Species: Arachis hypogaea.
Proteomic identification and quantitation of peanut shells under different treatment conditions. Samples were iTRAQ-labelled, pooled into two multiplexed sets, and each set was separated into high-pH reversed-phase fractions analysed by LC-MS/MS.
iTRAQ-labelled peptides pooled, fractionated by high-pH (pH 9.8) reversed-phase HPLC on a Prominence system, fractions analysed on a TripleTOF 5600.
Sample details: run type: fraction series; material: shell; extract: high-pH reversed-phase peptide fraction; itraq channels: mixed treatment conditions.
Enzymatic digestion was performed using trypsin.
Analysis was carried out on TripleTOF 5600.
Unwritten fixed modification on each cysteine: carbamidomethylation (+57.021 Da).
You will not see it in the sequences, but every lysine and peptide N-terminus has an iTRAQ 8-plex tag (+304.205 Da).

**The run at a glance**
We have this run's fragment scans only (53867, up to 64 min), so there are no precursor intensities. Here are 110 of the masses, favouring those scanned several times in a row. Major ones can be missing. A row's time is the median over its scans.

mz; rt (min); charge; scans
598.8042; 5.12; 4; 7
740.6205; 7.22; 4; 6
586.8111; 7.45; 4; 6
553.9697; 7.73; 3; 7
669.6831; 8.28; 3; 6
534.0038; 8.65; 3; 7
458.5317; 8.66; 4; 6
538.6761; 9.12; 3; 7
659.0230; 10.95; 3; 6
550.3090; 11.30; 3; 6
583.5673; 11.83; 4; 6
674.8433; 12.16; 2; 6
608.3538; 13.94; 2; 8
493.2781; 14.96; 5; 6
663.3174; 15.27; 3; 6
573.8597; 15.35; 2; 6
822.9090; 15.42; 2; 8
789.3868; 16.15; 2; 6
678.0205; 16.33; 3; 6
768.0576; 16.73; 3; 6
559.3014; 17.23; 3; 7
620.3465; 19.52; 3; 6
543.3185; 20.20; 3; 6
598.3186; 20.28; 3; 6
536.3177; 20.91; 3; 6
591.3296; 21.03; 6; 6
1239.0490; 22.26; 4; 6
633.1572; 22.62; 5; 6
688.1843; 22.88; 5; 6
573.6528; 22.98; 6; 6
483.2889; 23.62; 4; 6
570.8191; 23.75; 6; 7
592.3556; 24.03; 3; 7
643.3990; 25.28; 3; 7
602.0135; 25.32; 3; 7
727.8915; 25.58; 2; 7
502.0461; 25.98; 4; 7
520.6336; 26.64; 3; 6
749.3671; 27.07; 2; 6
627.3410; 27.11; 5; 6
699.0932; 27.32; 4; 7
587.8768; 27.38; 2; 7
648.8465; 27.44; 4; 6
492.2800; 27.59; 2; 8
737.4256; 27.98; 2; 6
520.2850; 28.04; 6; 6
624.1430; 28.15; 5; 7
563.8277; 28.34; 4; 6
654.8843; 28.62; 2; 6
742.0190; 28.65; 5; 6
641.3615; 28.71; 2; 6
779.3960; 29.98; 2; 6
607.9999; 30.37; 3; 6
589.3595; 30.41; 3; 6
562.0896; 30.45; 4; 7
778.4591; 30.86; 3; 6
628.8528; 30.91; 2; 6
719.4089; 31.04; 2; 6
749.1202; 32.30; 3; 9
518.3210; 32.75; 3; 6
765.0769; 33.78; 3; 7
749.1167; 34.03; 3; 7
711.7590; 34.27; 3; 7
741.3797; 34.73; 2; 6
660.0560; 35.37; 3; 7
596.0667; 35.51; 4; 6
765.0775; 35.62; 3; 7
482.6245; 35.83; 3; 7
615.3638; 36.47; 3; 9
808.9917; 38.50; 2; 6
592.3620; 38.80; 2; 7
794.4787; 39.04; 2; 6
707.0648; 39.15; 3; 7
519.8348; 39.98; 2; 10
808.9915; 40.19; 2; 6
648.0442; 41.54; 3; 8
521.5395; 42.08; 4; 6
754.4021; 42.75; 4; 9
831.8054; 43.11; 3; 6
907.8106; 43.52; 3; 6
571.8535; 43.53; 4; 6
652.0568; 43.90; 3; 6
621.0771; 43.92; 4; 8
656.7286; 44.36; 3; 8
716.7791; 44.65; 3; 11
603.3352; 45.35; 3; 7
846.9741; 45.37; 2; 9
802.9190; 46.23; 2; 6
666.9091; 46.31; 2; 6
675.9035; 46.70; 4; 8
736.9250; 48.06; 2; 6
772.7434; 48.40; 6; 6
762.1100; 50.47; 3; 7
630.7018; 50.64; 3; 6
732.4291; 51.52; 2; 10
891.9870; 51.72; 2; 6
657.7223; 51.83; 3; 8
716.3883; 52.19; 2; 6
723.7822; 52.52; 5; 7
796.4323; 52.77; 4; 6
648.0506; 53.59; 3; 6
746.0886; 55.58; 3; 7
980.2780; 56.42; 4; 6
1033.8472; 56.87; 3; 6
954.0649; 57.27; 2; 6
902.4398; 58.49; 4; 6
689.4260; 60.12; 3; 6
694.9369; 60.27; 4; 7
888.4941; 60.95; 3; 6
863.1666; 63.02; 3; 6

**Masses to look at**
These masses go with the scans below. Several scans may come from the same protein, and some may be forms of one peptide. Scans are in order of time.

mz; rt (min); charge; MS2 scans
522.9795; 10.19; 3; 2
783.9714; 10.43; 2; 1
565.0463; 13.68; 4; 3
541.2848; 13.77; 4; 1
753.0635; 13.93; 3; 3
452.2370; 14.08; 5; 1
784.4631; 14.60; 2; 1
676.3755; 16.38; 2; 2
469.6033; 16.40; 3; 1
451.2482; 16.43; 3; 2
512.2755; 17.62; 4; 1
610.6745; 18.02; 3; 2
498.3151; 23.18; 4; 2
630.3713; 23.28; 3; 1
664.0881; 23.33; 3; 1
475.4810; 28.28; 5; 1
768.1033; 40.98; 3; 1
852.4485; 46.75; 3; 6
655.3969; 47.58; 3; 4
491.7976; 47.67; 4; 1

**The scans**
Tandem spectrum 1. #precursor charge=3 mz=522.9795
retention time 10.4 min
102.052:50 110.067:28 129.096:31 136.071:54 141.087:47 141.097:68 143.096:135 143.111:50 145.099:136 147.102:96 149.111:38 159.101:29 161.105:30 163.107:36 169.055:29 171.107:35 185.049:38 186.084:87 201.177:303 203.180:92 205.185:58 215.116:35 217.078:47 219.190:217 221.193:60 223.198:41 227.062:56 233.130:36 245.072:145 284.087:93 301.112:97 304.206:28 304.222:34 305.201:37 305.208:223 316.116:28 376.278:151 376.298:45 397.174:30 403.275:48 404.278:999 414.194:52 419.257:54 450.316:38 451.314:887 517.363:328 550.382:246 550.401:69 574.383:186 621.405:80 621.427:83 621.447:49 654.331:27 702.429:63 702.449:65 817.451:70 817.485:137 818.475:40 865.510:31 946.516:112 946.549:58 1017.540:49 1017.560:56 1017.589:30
Ion assignments: 451.314 -> y1+ +K; 550.382 -> y2+ +V; 621.427 -> y3+ +A; 865.510 -> y5+ +DE; 404.278 -> b1+ +V; 517.363 -> b2+ +I; 574.383 -> b3+ +G; 702.449 -> b4+ +Q; 817.485 -> b5+ +D; 946.516 -> b6+ +E; 1017.560 -> b7+ +A; 316.116 -> int(DEA)
Candidate: VIGQDEAVK
Match confidence: 0.99
Other possibilities: none close
Protein: UVR domain-containing protein (Ahy_B03g063911, A0A444ZYU1)

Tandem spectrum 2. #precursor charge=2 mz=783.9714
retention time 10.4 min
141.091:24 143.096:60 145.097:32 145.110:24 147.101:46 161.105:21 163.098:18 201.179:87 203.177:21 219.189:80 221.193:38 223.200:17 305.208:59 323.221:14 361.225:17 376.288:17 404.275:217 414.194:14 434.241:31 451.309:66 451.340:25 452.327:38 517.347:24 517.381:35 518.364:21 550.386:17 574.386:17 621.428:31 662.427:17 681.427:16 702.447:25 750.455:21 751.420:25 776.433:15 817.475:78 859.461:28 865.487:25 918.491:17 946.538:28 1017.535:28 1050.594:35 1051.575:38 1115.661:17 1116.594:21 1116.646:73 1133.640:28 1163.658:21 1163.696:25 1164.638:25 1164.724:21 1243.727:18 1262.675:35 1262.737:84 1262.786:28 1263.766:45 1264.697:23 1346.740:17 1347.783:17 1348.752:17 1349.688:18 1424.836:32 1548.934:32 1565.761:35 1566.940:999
Same neutral mass as scan 1, at another charge and at about the same time. Shared peaks include scan 1's b1+, b3+, b4+, b5+, y1+, y2+ and y3+.
Ion assignments: 451.309 -> y1+ +K; 550.386 -> y2+ +V; 621.428 -> y3+ +A; 750.455 -> y4+ +E; 865.487 -> y5+ +D; 1050.594 -> y7+ +GQ; 1163.658 -> y8+ +I; 404.275 -> b1+ +V; 574.386 -> b3+ +IG; 702.447 -> b4+ +Q; 817.475 -> b5+ +D; 1017.535 -> b7+ +EA; 376.288 -> a1+
Candidate: VIGQDEAVK
Match confidence: 0.99
Other possibilities: none close
Protein: UVR domain-containing protein (Ahy_B03g063911, A0A444ZYU1)

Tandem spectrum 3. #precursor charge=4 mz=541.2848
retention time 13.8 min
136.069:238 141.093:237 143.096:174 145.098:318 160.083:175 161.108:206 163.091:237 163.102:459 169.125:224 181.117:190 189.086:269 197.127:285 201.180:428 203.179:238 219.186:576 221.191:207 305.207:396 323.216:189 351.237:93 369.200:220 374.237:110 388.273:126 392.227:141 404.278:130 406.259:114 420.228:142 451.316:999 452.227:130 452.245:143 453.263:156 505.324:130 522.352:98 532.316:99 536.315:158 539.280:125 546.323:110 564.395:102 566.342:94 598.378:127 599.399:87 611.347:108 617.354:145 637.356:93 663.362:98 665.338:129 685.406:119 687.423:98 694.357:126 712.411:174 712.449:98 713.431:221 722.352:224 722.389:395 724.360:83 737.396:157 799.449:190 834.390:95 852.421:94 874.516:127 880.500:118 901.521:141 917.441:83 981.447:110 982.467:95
Ion assignments: 451.316 -> y1+ +K; 598.378 -> y2+ +F; 685.406 -> y3+ +S; 799.449 -> y4+ +N; 452.245 -> b1+ +M[Oxidation]; 539.280 -> b2+ +S; 852.421 -> b5+ +PTD; 981.447 -> b6+ +E; 834.390 -> b5-H2O+; 917.441 -> b6-CH4SO+
Candidate: M[Oxidation]SPTDEPVVSNSFK
Match confidence: 0.99
Other possibilities: none close
Protein: CRAL-TRIO domain-containing protein (Ahy_B03g067310, A0A445A6E5)

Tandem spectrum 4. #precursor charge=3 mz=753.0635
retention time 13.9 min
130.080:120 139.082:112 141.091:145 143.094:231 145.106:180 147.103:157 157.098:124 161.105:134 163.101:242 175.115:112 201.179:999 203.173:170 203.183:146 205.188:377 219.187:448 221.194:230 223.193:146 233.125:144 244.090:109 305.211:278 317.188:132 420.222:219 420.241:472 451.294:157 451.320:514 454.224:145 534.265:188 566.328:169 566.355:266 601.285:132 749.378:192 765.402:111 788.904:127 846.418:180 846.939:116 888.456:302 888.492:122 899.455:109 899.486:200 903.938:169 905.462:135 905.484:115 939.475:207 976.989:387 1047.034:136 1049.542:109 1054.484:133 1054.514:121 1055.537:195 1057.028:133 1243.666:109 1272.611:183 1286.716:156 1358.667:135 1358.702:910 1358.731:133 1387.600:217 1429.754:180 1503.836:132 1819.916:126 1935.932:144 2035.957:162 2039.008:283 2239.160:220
Ion assignments: 451.320 -> y1+ +K; 566.355 -> y2+ +D; 899.486 -> y5+ +AFD; 420.241 -> b1+ +D; 749.378 -> b4+ +NTN; 905.484 -> b5+ +R; 1243.666 -> b8+ +PIQ; 1358.702 -> b9+ +D; 1429.754 -> b10+ +A; 788.904 -> b11++ +F; 846.418 -> b12++ +D; 903.938 -> b13++ +D; 1819.916 -> y13-H2O+; 888.456 -> b5-NH3+
Candidate: DNTNRPIQDAFDDK
Match confidence: 0.99
Other possibilities: none close
Protein: non-specific serine/threonine protein kinase (Ahy_B04g073476, A0A444ZQI3)

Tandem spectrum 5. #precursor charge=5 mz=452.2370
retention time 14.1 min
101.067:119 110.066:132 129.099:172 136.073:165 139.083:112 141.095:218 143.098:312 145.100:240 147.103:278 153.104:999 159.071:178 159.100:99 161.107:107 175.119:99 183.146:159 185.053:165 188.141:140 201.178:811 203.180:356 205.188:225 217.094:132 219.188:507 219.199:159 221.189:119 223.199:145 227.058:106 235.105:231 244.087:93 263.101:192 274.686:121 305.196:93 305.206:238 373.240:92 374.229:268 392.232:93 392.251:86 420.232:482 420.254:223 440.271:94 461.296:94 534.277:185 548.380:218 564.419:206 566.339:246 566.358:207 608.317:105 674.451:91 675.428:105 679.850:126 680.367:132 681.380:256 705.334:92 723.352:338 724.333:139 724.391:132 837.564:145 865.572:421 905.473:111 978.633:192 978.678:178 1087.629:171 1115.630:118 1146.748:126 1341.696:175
Ion assignments: 566.339 -> y2+ +DK; 681.380 -> y3+ +D; 420.232 -> b1+ +D; 534.277 -> b2+ +N; 905.473 -> b5+ +TNR; 1115.630 -> b7+ +PI; 679.850 -> b9++ +QD; 1341.696 -> b9-NH3+; 392.251 -> a1+
Candidate: DNTNRPIQDAFDDK
Match confidence: 0.90
Other possibilities: none close
Protein: non-specific serine/threonine protein kinase (Ahy_B04g073476, A0A444ZQI3)

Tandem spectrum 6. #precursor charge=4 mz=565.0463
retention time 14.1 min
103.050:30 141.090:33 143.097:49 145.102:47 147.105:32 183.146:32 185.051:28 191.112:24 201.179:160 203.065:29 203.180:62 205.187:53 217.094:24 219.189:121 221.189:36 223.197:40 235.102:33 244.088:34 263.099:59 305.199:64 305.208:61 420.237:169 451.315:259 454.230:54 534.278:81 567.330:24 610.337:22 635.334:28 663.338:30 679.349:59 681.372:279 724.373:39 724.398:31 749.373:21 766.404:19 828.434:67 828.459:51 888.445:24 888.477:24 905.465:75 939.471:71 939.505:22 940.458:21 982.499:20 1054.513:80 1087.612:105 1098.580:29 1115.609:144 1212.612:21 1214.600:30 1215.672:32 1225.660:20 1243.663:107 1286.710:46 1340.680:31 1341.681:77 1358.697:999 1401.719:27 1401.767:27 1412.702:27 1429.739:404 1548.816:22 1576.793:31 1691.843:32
The same neutral mass as scan 5, in a different charge state and at about the same time. The peaks in common include that scan's b1+, b2+, b5+, b7+ and y3+.
Ion assignments: 451.315 -> y1+ +K; 681.372 -> y3+ +DD; 828.434 -> y4+ +F; 420.237 -> b1+ +D; 534.278 -> b2+ +N; 635.334 -> b3+ +T; 749.373 -> b4+ +N; 905.465 -> b5+ +R; 1115.609 -> b7+ +PI; 1243.663 -> b8+ +Q; 1358.697 -> b9+ +D; 1429.739 -> b10+ +A; 1576.793 -> b11+ +F; 1691.843 -> b12+ +D; 888.445 -> b5-NH3+; 1098.580 -> b7-NH3+; 1225.660 -> b8-H2O+; 1340.680 -> b9-H2O+; 1341.681 -> b9-NH3+; 1412.702 -> b10-NH3+; 1087.612 -> a7+; 1215.672 -> a8+; 263.099 -> int(FD); 454.230 -> int(PIQD)
Candidate: DNTNRPIQDAFDDK
Match confidence: 0.99
Other possibilities: none close
Protein: non-specific serine/threonine protein kinase (Ahy_B04g073476, A0A444ZQI3)

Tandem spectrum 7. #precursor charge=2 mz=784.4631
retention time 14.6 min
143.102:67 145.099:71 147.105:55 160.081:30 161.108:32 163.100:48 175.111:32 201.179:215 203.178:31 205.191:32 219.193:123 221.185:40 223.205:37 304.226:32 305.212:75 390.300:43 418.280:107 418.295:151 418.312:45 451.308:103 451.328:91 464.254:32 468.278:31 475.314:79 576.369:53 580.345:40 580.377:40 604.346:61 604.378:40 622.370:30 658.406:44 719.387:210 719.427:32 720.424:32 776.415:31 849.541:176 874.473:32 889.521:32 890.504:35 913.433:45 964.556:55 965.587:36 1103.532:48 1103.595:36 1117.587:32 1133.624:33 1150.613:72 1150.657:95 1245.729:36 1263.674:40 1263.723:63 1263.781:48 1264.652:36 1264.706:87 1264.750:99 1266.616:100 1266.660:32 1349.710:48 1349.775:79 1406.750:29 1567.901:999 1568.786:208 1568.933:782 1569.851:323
Ion assignments: 849.541 -> y5+; 964.556 -> y6+ +N[Deamidated]; 1150.613 -> y8+ +GE; 418.295 -> b1+ +I; 475.314 -> b2+ +G; 719.387 -> b4+ +EN[Deamidated]; 776.415 -> b5+ +G; 1117.587 -> b8+ +LVE; 390.300 -> a1+; 576.369 -> a3+; 1567.901 -> prec+; 305.212 -> intact tag
Candidate: IGEN[Deamidated]GLVEK
Match confidence: 0.99
Other possibilities: none close
Protein: Glycosyltransferase (Ahy_A02g009745, A0A445EHW0)

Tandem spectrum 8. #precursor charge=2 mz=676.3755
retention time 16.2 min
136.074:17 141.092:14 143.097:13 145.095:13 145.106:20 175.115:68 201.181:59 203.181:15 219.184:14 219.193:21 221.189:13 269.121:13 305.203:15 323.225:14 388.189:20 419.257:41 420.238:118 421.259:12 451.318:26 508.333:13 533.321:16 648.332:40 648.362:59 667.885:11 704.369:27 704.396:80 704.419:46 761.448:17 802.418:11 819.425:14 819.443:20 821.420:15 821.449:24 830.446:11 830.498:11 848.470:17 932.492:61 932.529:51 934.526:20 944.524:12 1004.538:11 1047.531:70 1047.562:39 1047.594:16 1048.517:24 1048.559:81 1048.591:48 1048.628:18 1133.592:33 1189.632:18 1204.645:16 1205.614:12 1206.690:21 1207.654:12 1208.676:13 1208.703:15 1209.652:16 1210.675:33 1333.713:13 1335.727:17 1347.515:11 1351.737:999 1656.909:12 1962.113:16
Ion assignments: 704.396 -> y6+; 819.425 -> y7+ +D; 932.492 -> y8+ +I; 420.238 -> b1+ +D; 533.321 -> b2+ +I; 648.362 -> b3+ +D; 761.448 -> b4+ +L; 848.470 -> b5+ +S; 1048.591 -> b7+ +VT; 388.189 -> y3-NH3+; 830.446 -> b5-H2O+; 1351.737 -> prec+
Candidate: DIDLSVTER
Match confidence: 0.99
Other possibilities: none close
Protein: UVR domain-containing protein (Ahy_B03g063911, A0A444ZYU1)

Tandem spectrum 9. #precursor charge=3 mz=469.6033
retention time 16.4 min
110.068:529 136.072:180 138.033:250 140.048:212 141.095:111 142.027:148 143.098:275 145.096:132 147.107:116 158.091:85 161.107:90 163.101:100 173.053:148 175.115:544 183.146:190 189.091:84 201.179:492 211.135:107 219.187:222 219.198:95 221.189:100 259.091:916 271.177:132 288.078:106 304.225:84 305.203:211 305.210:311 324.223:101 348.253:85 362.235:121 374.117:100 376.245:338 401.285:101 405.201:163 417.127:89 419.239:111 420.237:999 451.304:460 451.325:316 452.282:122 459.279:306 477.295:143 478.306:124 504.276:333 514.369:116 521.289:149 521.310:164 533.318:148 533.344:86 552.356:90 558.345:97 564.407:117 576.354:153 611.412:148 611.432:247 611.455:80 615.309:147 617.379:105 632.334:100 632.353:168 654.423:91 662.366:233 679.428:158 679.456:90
Ion assignments: 504.276 -> y4+; 632.334 -> y5+ +Q; 420.237 -> b1+ +D; 533.318 -> b2+ +I; 662.366 -> b3+ +E; 158.091 -> y1-NH3+; 615.309 -> y5-NH3+; 305.210 -> intact tag
Candidate: DIELQVTER
Match confidence: 0.99
Other possibilities: none close
Protein: a variant or close relative of UVR domain-containing protein (Ahy_B03g063911, A0A444ZYU1)

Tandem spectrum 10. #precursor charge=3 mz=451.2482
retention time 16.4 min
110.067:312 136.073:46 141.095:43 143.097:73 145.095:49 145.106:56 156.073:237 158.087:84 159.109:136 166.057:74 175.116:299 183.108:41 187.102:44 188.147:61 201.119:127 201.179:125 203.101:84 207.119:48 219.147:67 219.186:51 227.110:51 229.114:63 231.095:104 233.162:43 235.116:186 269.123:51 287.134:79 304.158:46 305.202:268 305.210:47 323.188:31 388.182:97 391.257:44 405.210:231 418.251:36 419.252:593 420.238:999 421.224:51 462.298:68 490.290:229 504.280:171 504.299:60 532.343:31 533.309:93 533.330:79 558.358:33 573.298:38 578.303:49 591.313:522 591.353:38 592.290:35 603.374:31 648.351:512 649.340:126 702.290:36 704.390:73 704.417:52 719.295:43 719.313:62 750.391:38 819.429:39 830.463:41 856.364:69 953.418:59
Same neutral mass as scan 8, in a different charge state and at about the same time. Recurring here: scan 8's b1+, b2+, b3+, y6+ and y7+.
Ion assignments: 175.116 -> y1+ +R; 304.158 -> y2+ +E; 405.210 -> y3+ +T; 504.280 -> y4+ +V; 591.313 -> y5+ +S; 704.390 -> y6+ +L; 819.429 -> y7+ +D; 420.238 -> b1+ +D; 533.330 -> b2+ +I; 648.351 -> b3+ +D; 287.134 -> y2-NH3+; 388.182 -> y3-NH3+; 573.298 -> y5-H2O+; 830.463 -> b5-H2O+
Candidate: DIDLSVTER
Match confidence: 0.99
Other possibilities: none close
Protein: UVR domain-containing protein (Ahy_B03g063911, A0A444ZYU1)

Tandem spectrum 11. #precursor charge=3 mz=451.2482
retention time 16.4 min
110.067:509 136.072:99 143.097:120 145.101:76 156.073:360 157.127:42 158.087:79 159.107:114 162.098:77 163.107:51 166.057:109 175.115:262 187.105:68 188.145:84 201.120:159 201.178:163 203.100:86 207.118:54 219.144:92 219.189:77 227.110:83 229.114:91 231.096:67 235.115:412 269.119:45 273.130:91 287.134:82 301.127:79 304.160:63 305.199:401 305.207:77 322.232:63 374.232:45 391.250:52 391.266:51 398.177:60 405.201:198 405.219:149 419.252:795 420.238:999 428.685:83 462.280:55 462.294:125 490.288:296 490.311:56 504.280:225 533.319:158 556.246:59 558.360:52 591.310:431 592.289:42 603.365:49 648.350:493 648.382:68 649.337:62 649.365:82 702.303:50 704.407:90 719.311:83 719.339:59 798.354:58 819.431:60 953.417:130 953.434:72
The same precursor as scan 10 and at about the same time. The peaks in common include that scan's b1+, b2+, b3+, y2+, y4+, y5+ and y7+.
Ion assignments: 304.160 -> y2+ +ER; 504.280 -> y4+ +VT; 591.310 -> y5+ +S; 704.407 -> y6+ +L; 819.431 -> y7+ +D; 420.238 -> b1+ +D; 533.319 -> b2+ +I; 648.350 -> b3+ +D; 287.134 -> y2-NH3+
Candidate: DIDLSVTER
Match confidence: 0.99
Other possibilities: none close
Protein: UVR domain-containing protein (Ahy_B03g063911, A0A444ZYU1)

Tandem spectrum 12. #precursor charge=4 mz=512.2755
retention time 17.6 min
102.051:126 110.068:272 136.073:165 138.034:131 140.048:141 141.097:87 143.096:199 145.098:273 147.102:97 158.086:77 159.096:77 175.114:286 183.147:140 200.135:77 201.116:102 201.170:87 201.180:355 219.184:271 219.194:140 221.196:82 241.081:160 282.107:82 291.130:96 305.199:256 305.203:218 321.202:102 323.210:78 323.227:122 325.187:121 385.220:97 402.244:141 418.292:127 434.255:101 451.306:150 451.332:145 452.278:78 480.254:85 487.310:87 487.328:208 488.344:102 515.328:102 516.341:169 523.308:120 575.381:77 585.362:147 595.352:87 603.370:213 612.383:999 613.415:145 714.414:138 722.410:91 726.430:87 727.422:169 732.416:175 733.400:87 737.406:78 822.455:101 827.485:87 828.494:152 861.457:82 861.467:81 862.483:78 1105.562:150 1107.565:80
Ion assignments: no assignments
Candidate: unidentified

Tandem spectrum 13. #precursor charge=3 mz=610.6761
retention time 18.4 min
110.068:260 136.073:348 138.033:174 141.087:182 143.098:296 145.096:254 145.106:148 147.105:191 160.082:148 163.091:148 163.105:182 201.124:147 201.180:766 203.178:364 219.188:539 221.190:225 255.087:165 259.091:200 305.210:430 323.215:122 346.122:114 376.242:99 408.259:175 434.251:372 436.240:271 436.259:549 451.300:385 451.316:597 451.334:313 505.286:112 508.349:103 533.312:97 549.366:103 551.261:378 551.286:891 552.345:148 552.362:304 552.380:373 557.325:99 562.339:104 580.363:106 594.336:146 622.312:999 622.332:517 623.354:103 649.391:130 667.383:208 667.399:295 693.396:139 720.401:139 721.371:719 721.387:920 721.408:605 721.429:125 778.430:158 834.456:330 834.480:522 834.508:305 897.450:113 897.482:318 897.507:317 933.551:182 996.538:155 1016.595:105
Ion assignments: 451.316 -> y1+ +K; 552.362 -> y2+ +T; 667.399 -> y3+ +D; 897.482 -> y5+ +TE; 996.538 -> y6+ +V; 436.259 -> b1+ +M; 551.286 -> b2+ +N[Deamidated]; 622.312 -> b3+ +A; 721.387 -> b4+ +V; 834.480 -> b5+ +L; 933.551 -> b6+ +V; 649.391 -> y3-H2O+; 778.430 -> y4-H2O+; 1016.595 -> b7-H2O+; 408.259 -> a1+; 693.396 -> a4+
Candidate: MN[Deamidated]AVLVTEDTK
Match confidence: 0.99
Other possibilities: none close
Protein: Glycosyltransferase (Ahy_A02g009745, A0A445EHW0)

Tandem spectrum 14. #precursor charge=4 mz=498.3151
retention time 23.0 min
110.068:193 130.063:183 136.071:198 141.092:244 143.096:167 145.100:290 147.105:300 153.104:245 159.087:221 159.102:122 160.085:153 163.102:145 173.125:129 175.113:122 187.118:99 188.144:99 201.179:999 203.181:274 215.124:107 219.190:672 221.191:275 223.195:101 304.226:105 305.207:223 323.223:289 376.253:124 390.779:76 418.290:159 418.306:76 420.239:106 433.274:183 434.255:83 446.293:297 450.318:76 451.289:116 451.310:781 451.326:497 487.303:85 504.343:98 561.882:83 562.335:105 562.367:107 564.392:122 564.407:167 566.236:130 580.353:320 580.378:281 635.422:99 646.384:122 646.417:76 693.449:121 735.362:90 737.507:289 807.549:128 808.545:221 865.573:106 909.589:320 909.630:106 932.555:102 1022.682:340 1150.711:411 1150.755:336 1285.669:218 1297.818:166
Ion assignments: 451.326 -> y1+ +K; 580.353 -> y2+ +E; 693.449 -> y3+ +L; 737.507 -> b1+ +K; 808.545 -> b2+ +A; 909.589 -> b3+ +T; 1022.682 -> b4+ +L; 1150.755 -> b5+ +Q; 1297.818 -> b6+ +F; 446.293 -> b3-H2O++
Candidate: KATLQFLEK
Match confidence: 0.99
Other possibilities: none close
Protein: T-complex protein 1 subunit zeta (Ahy_A04g017088, A0A445D9Y2)

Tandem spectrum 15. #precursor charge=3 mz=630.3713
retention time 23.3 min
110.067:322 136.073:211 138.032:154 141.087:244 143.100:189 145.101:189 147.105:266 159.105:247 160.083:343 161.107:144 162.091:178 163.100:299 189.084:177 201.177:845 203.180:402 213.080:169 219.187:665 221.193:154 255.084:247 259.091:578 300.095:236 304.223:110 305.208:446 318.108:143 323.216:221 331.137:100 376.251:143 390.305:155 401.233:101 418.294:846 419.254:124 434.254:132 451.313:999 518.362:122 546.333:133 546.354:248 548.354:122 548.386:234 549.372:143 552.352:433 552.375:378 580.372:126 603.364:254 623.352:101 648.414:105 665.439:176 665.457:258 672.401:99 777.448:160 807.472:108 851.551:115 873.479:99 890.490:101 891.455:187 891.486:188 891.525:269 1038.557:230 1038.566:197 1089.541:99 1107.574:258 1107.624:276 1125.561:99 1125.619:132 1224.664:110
Ion assignments: 451.313 -> y1+ +K; 552.375 -> y2+ +T; 665.457 -> y3+ +L; 851.551 -> y5+ +SV; 418.294 -> b1+ +I; 546.354 -> b2+ +Q; 777.448 -> b5+ +GSS; 891.486 -> b6+ +N; 1038.557 -> b7+ +F; 1224.664 -> b9+ +SV; 648.414 -> y3-NH3+; 672.401 -> b4-H2O+; 873.479 -> b6-H2O+; 1107.574 -> b8-H2O+; 390.305 -> a1+; 518.362 -> a2+
Candidate: IQGSSNFSVLTK
Match confidence: 0.99
Other possibilities: none close
Protein: 2-carboxy-D-arabinitol-1-phosphatase (Ahy_A03g016999, A0A445E4X6)

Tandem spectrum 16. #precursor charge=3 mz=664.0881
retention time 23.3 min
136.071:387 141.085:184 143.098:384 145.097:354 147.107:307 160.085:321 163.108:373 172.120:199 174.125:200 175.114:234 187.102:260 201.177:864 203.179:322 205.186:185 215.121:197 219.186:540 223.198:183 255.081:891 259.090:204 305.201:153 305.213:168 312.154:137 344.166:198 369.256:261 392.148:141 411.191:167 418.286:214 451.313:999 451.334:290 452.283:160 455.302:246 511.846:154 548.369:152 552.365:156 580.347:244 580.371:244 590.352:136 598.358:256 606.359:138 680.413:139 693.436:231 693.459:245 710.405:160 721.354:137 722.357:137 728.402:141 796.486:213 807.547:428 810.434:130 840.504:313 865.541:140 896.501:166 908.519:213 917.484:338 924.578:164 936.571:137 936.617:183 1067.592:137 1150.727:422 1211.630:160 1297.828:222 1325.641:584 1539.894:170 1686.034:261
Ion assignments: 451.313 -> y1+ +K; 580.347 -> y2+ +E; 693.436 -> y3+ +L; 840.504 -> y4+ +F; 369.256 -> b1++ +K; 455.302 -> b3++ +AT; 511.846 -> b4++ +L; 1150.727 -> b5+ +Q
Candidate: KATLQFLEK
Match confidence: 0.99
Other possibilities: none close
Protein: T-complex protein 1 subunit zeta (Ahy_A04g017088, A0A445D9Y2)

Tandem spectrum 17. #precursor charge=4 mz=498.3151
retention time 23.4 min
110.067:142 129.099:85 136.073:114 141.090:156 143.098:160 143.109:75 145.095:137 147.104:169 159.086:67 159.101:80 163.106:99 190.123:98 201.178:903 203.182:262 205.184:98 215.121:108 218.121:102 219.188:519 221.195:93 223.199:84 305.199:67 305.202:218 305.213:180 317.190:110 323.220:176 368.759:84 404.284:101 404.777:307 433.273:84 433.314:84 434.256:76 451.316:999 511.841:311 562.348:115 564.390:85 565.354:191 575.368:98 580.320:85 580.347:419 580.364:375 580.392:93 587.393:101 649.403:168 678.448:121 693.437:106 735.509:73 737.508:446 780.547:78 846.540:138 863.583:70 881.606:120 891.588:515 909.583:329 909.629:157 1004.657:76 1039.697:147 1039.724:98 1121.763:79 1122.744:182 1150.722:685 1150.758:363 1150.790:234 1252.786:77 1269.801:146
The same precursor as scan 14 and at about the same time. The peaks in common include that scan's b1+, b3+, y1+, y2+ and y3+.
Ion assignments: 451.316 -> y1+ +K; 580.364 -> y2+ +E; 693.437 -> y3+ +L; 737.508 -> b1+ +K; 404.777 -> b2++ +A; 909.583 -> b3+ +T; 511.841 -> b4++ +L; 1150.722 -> b5+ +Q; 649.403 -> b6++ +F; 562.348 -> y2-H2O+; 891.588 -> b3-H2O+; 1004.657 -> b4-H2O+; 780.547 -> a2+; 881.606 -> a3+; 1122.744 -> a5+; 305.213 -> intact tag
Candidate: KATLQFLEK
Match confidence: 0.99
Other possibilities: none close
Protein: T-complex protein 1 subunit zeta (Ahy_A04g017088, A0A445D9Y2)

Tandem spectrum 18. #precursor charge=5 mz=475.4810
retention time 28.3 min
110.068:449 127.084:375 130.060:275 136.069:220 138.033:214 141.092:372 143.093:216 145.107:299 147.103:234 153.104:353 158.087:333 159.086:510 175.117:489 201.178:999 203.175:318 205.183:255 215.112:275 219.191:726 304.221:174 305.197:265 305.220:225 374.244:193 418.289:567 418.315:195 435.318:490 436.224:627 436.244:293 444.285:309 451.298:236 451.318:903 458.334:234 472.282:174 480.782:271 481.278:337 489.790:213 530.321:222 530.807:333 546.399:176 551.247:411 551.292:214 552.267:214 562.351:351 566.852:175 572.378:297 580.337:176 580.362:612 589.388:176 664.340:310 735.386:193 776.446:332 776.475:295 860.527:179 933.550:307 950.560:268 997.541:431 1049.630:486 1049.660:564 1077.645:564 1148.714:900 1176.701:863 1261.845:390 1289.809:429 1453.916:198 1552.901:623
Ion assignments: 451.318 -> y1+ +K; 580.362 -> y2+ +E; 489.790 -> b5++; 1077.645 -> b6+ +V; 1176.701 -> b7+ +V; 1289.809 -> b8+ +L; 776.446 -> b10++ +FD; 562.351 -> y2-H2O+; 480.782 -> b5-H2O++; 481.278 -> b5-NH3++; 530.321 -> b6-H2O++; 530.807 -> b6-NH3++; 580.337 -> b7-NH3++; 1148.714 -> a7+
Candidate: RRPYTVVLFDEIEK
Match confidence: 0.80
Other possibilities: another sequence or form 0.20
Protein: UVR domain-containing protein (Ahy_B03g063911, A0A444ZYU1), if the peptide is right

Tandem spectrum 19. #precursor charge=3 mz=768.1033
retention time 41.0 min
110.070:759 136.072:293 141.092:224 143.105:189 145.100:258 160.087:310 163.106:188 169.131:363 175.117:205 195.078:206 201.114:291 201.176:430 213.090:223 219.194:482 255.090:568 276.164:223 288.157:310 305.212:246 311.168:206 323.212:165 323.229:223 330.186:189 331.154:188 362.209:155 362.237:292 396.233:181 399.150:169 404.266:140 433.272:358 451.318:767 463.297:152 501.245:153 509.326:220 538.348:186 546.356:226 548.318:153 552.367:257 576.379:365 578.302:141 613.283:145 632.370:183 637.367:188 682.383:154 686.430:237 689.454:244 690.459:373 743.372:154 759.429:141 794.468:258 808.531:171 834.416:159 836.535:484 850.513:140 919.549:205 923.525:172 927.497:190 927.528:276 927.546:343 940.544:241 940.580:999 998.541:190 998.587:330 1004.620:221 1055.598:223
Ion assignments: 451.318 -> y1+ +K; 538.348 -> y2+ +S; 794.468 -> y4+ +QQ; 433.272 -> b1+ +Q; 546.356 -> b2+ +I; 923.525 -> y5-H2O+; 305.212 -> intact tag
Candidate: QIGSLDVETIFQQSK isolated at M+1
Match confidence: 0.30
Other possibilities: QVPTSTPRQRSLGNSITR 0.10; another sequence or form 0.60
The evidence is split between these peptides.
Protein: 2-carboxy-D-arabinitol-1-phosphatase (Ahy_A03g016999, A0A445E4X6), if the peptide is right

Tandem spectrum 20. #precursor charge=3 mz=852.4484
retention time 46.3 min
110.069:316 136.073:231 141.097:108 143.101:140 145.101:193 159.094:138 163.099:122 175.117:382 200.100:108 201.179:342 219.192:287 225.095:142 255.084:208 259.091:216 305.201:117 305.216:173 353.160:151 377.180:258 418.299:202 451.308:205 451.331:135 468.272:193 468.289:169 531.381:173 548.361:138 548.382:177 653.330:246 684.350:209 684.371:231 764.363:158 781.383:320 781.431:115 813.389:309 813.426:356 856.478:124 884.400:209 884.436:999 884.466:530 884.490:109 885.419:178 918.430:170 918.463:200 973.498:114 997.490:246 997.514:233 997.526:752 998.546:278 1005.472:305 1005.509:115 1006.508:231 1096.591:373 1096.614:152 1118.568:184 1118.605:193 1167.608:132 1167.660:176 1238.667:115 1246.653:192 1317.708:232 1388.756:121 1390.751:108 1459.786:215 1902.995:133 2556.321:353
Ion assignments: 175.117 -> y1+ +R; 377.180 -> y3+ +SD; 653.330 -> y5+ +YI; 781.383 -> y6+ +Q; 918.430 -> y7+ +H; 1005.472 -> y8+ +S; 1118.568 -> y9+ +L; 468.272 -> b1+ +Y; 684.350 -> b3+ +TD; 813.389 -> b4+ +E; 884.436 -> b5+ +A; 997.514 -> b6+ +L; 1096.591 -> b7+ +V; 1167.608 -> b8+ +A; 1238.667 -> b9+ +A; 1902.995 -> b15+; 764.363 -> y6-NH3+; 110.069 -> imm. H; 136.073 -> imm. Y
Candidate: YTDEALVAAAQLSHQYISDR
Match confidence: 0.99
Other possibilities: none close
Protein: UVR domain-containing protein (Ahy_B03g063911, A0A444ZYU1)

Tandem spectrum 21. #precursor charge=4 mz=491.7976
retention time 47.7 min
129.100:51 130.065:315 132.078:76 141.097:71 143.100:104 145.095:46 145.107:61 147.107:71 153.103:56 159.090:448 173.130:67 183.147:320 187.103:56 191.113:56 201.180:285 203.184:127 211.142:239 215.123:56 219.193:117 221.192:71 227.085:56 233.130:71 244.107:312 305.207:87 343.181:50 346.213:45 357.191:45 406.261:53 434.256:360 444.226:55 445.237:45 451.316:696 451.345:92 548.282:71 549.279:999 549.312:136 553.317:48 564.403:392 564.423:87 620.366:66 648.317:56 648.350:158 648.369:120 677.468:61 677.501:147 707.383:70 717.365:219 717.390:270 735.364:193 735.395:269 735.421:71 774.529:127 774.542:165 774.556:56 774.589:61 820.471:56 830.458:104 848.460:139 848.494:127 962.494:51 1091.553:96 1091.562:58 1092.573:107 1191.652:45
Ion assignments: 451.316 -> y1+ +K; 564.403 -> y2+ +L; 774.542 -> y4+ +PL; 434.256 -> b1+ +E; 549.279 -> b2+ +D; 648.350 -> b3+ +V; 735.395 -> b4+ +S; 848.460 -> b5+ +I; 1091.562 -> b7+ +WG; 717.365 -> b4-H2O+; 830.458 -> b5-H2O+; 406.261 -> a1+; 620.366 -> a3+; 707.383 -> a4+; 820.471 -> a5+; 183.147 -> int(PL-CO); 211.142 -> int(PL); 244.107 -> int(WG); 357.191 -> int(IWG); 444.226 -> int(SIWG); 159.090 -> imm. W
Candidate: EDVSIWGVPLLK
Match confidence: 0.99
Other possibilities: none close
Protein: CRAL-TRIO domain-containing protein (Ahy_B03g067310, A0A445A6E5)

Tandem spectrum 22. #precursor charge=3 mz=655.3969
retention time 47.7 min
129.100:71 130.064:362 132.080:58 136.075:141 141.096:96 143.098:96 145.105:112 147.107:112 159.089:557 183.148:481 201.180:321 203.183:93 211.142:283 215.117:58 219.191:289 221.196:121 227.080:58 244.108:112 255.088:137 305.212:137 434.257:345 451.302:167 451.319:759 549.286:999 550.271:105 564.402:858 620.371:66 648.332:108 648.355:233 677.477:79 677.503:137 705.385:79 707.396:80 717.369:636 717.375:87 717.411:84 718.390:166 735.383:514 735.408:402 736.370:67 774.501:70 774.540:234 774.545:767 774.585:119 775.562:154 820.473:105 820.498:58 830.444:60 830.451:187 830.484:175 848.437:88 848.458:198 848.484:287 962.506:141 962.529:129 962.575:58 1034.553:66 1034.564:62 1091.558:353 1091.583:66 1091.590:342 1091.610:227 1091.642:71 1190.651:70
The same neutral mass as scan 21, at another charge and at about the same time. The peaks in common include scan 21's b2+, b3+, b4+, b5+, b7+, y1+, y2+ and y4+.
Ion assignments: 451.319 -> y1+ +K; 564.402 -> y2+ +L; 677.477 -> y3+ +L; 774.540 -> y4+ +P; 434.257 -> b1+ +E; 549.286 -> b2+ +D; 648.355 -> b3+ +V; 735.383 -> b4+ +S; 848.458 -> b5+ +I; 1034.553 -> b6+ +W; 1091.558 -> b7+ +G; 1190.651 -> b8+ +V; 717.375 -> b4-H2O+; 830.451 -> b5-H2O+; 820.473 -> a5+; 244.108 -> int(WG); 159.089 -> imm. W; 305.212 -> intact tag
Candidate: EDVSIWGVPLLK
Match confidence: 0.99
Other possibilities: none close
Protein: CRAL-TRIO domain-containing protein (Ahy_B03g067310, A0A445A6E5)

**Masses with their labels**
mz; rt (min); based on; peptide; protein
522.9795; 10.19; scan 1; VIGQDEAVK; UVR domain-containing protein (A0A444ZYU1)
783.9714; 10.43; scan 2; VIGQDEAVK; UVR domain-containing protein (A0A444ZYU1)
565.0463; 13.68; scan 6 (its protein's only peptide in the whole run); DNTNRPIQDAFDDK; non-specific serine/threonine protein kinase (A0A444ZQI3) (rests on one peptide)
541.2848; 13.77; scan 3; M[Oxidation]SPTDEPVVSNSFK; CRAL-TRIO domain-containing protein (A0A445A6E5)
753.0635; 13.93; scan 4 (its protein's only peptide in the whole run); DNTNRPIQDAFDDK; non-specific serine/threonine protein kinase (A0A444ZQI3) (rests on one peptide)
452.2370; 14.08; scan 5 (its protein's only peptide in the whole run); DNTNRPIQDAFDDK; non-specific serine/threonine protein kinase (A0A444ZQI3) (rests on one peptide)
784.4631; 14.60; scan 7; IGEN[Deamidated]GLVEK; Glycosyltransferase (A0A445EHW0)
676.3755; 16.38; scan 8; DIDLSVTER; UVR domain-containing protein (A0A444ZYU1)
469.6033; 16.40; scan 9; DIELQVTER; a variant or close relative of UVR domain-containing protein (A0A444ZYU1)
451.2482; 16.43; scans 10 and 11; DIDLSVTER; UVR domain-containing protein (A0A444ZYU1)
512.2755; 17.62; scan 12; unlabelled; -
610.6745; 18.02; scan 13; MN[Deamidated]AVLVTEDTK; Glycosyltransferase (A0A445EHW0)
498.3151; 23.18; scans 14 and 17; KATLQFLEK; T-complex protein 1 subunit zeta (A0A445D9Y2)
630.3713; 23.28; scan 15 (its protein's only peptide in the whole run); IQGSSNFSVLTK; 2-carboxy-D-arabinitol-1-phosphatase (A0A445E4X6) (rests on one peptide)
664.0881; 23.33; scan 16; KATLQFLEK; T-complex protein 1 subunit zeta (A0A445D9Y2)
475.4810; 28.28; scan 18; RRPYTVVLFDEIEK (uncertain); UVR domain-containing protein (A0A444ZYU1), if the peptide is right
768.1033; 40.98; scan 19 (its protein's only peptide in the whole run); QIGSLDVETIFQQSK isolated at M+1 (only a guess); 2-carboxy-D-arabinitol-1-phosphatase (A0A445E4X6), if the peptide is right (rests on one peptide)
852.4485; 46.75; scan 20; YTDEALVAAAQLSHQYISDR; UVR domain-containing protein (A0A444ZYU1)
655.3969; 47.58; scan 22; EDVSIWGVPLLK; CRAL-TRIO domain-containing protein (A0A445A6E5)
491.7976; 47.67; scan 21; EDVSIWGVPLLK; CRAL-TRIO domain-containing protein (A0A445A6E5)

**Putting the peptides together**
- Scans 1, 2, 8, 9, 10, 11 and 20: 4 peptides of UVR domain-containing protein (Ahy_B03g063911, A0A444ZYU1) or of its close relatives. Scan 18 may belong here too.
- Scans 3, 21 and 22: 2 peptides of CRAL-TRIO domain-containing protein (Ahy_B03g067310, A0A445A6E5). These scans cover residues 143-154 and 442-455 of its 487 residues.
- Scans 7 and 13: 2 peptides of Glycosyltransferase (Ahy_A02g009745, A0A445EHW0). These scans cover residues 398-408 and 415-423 of its 480 residues.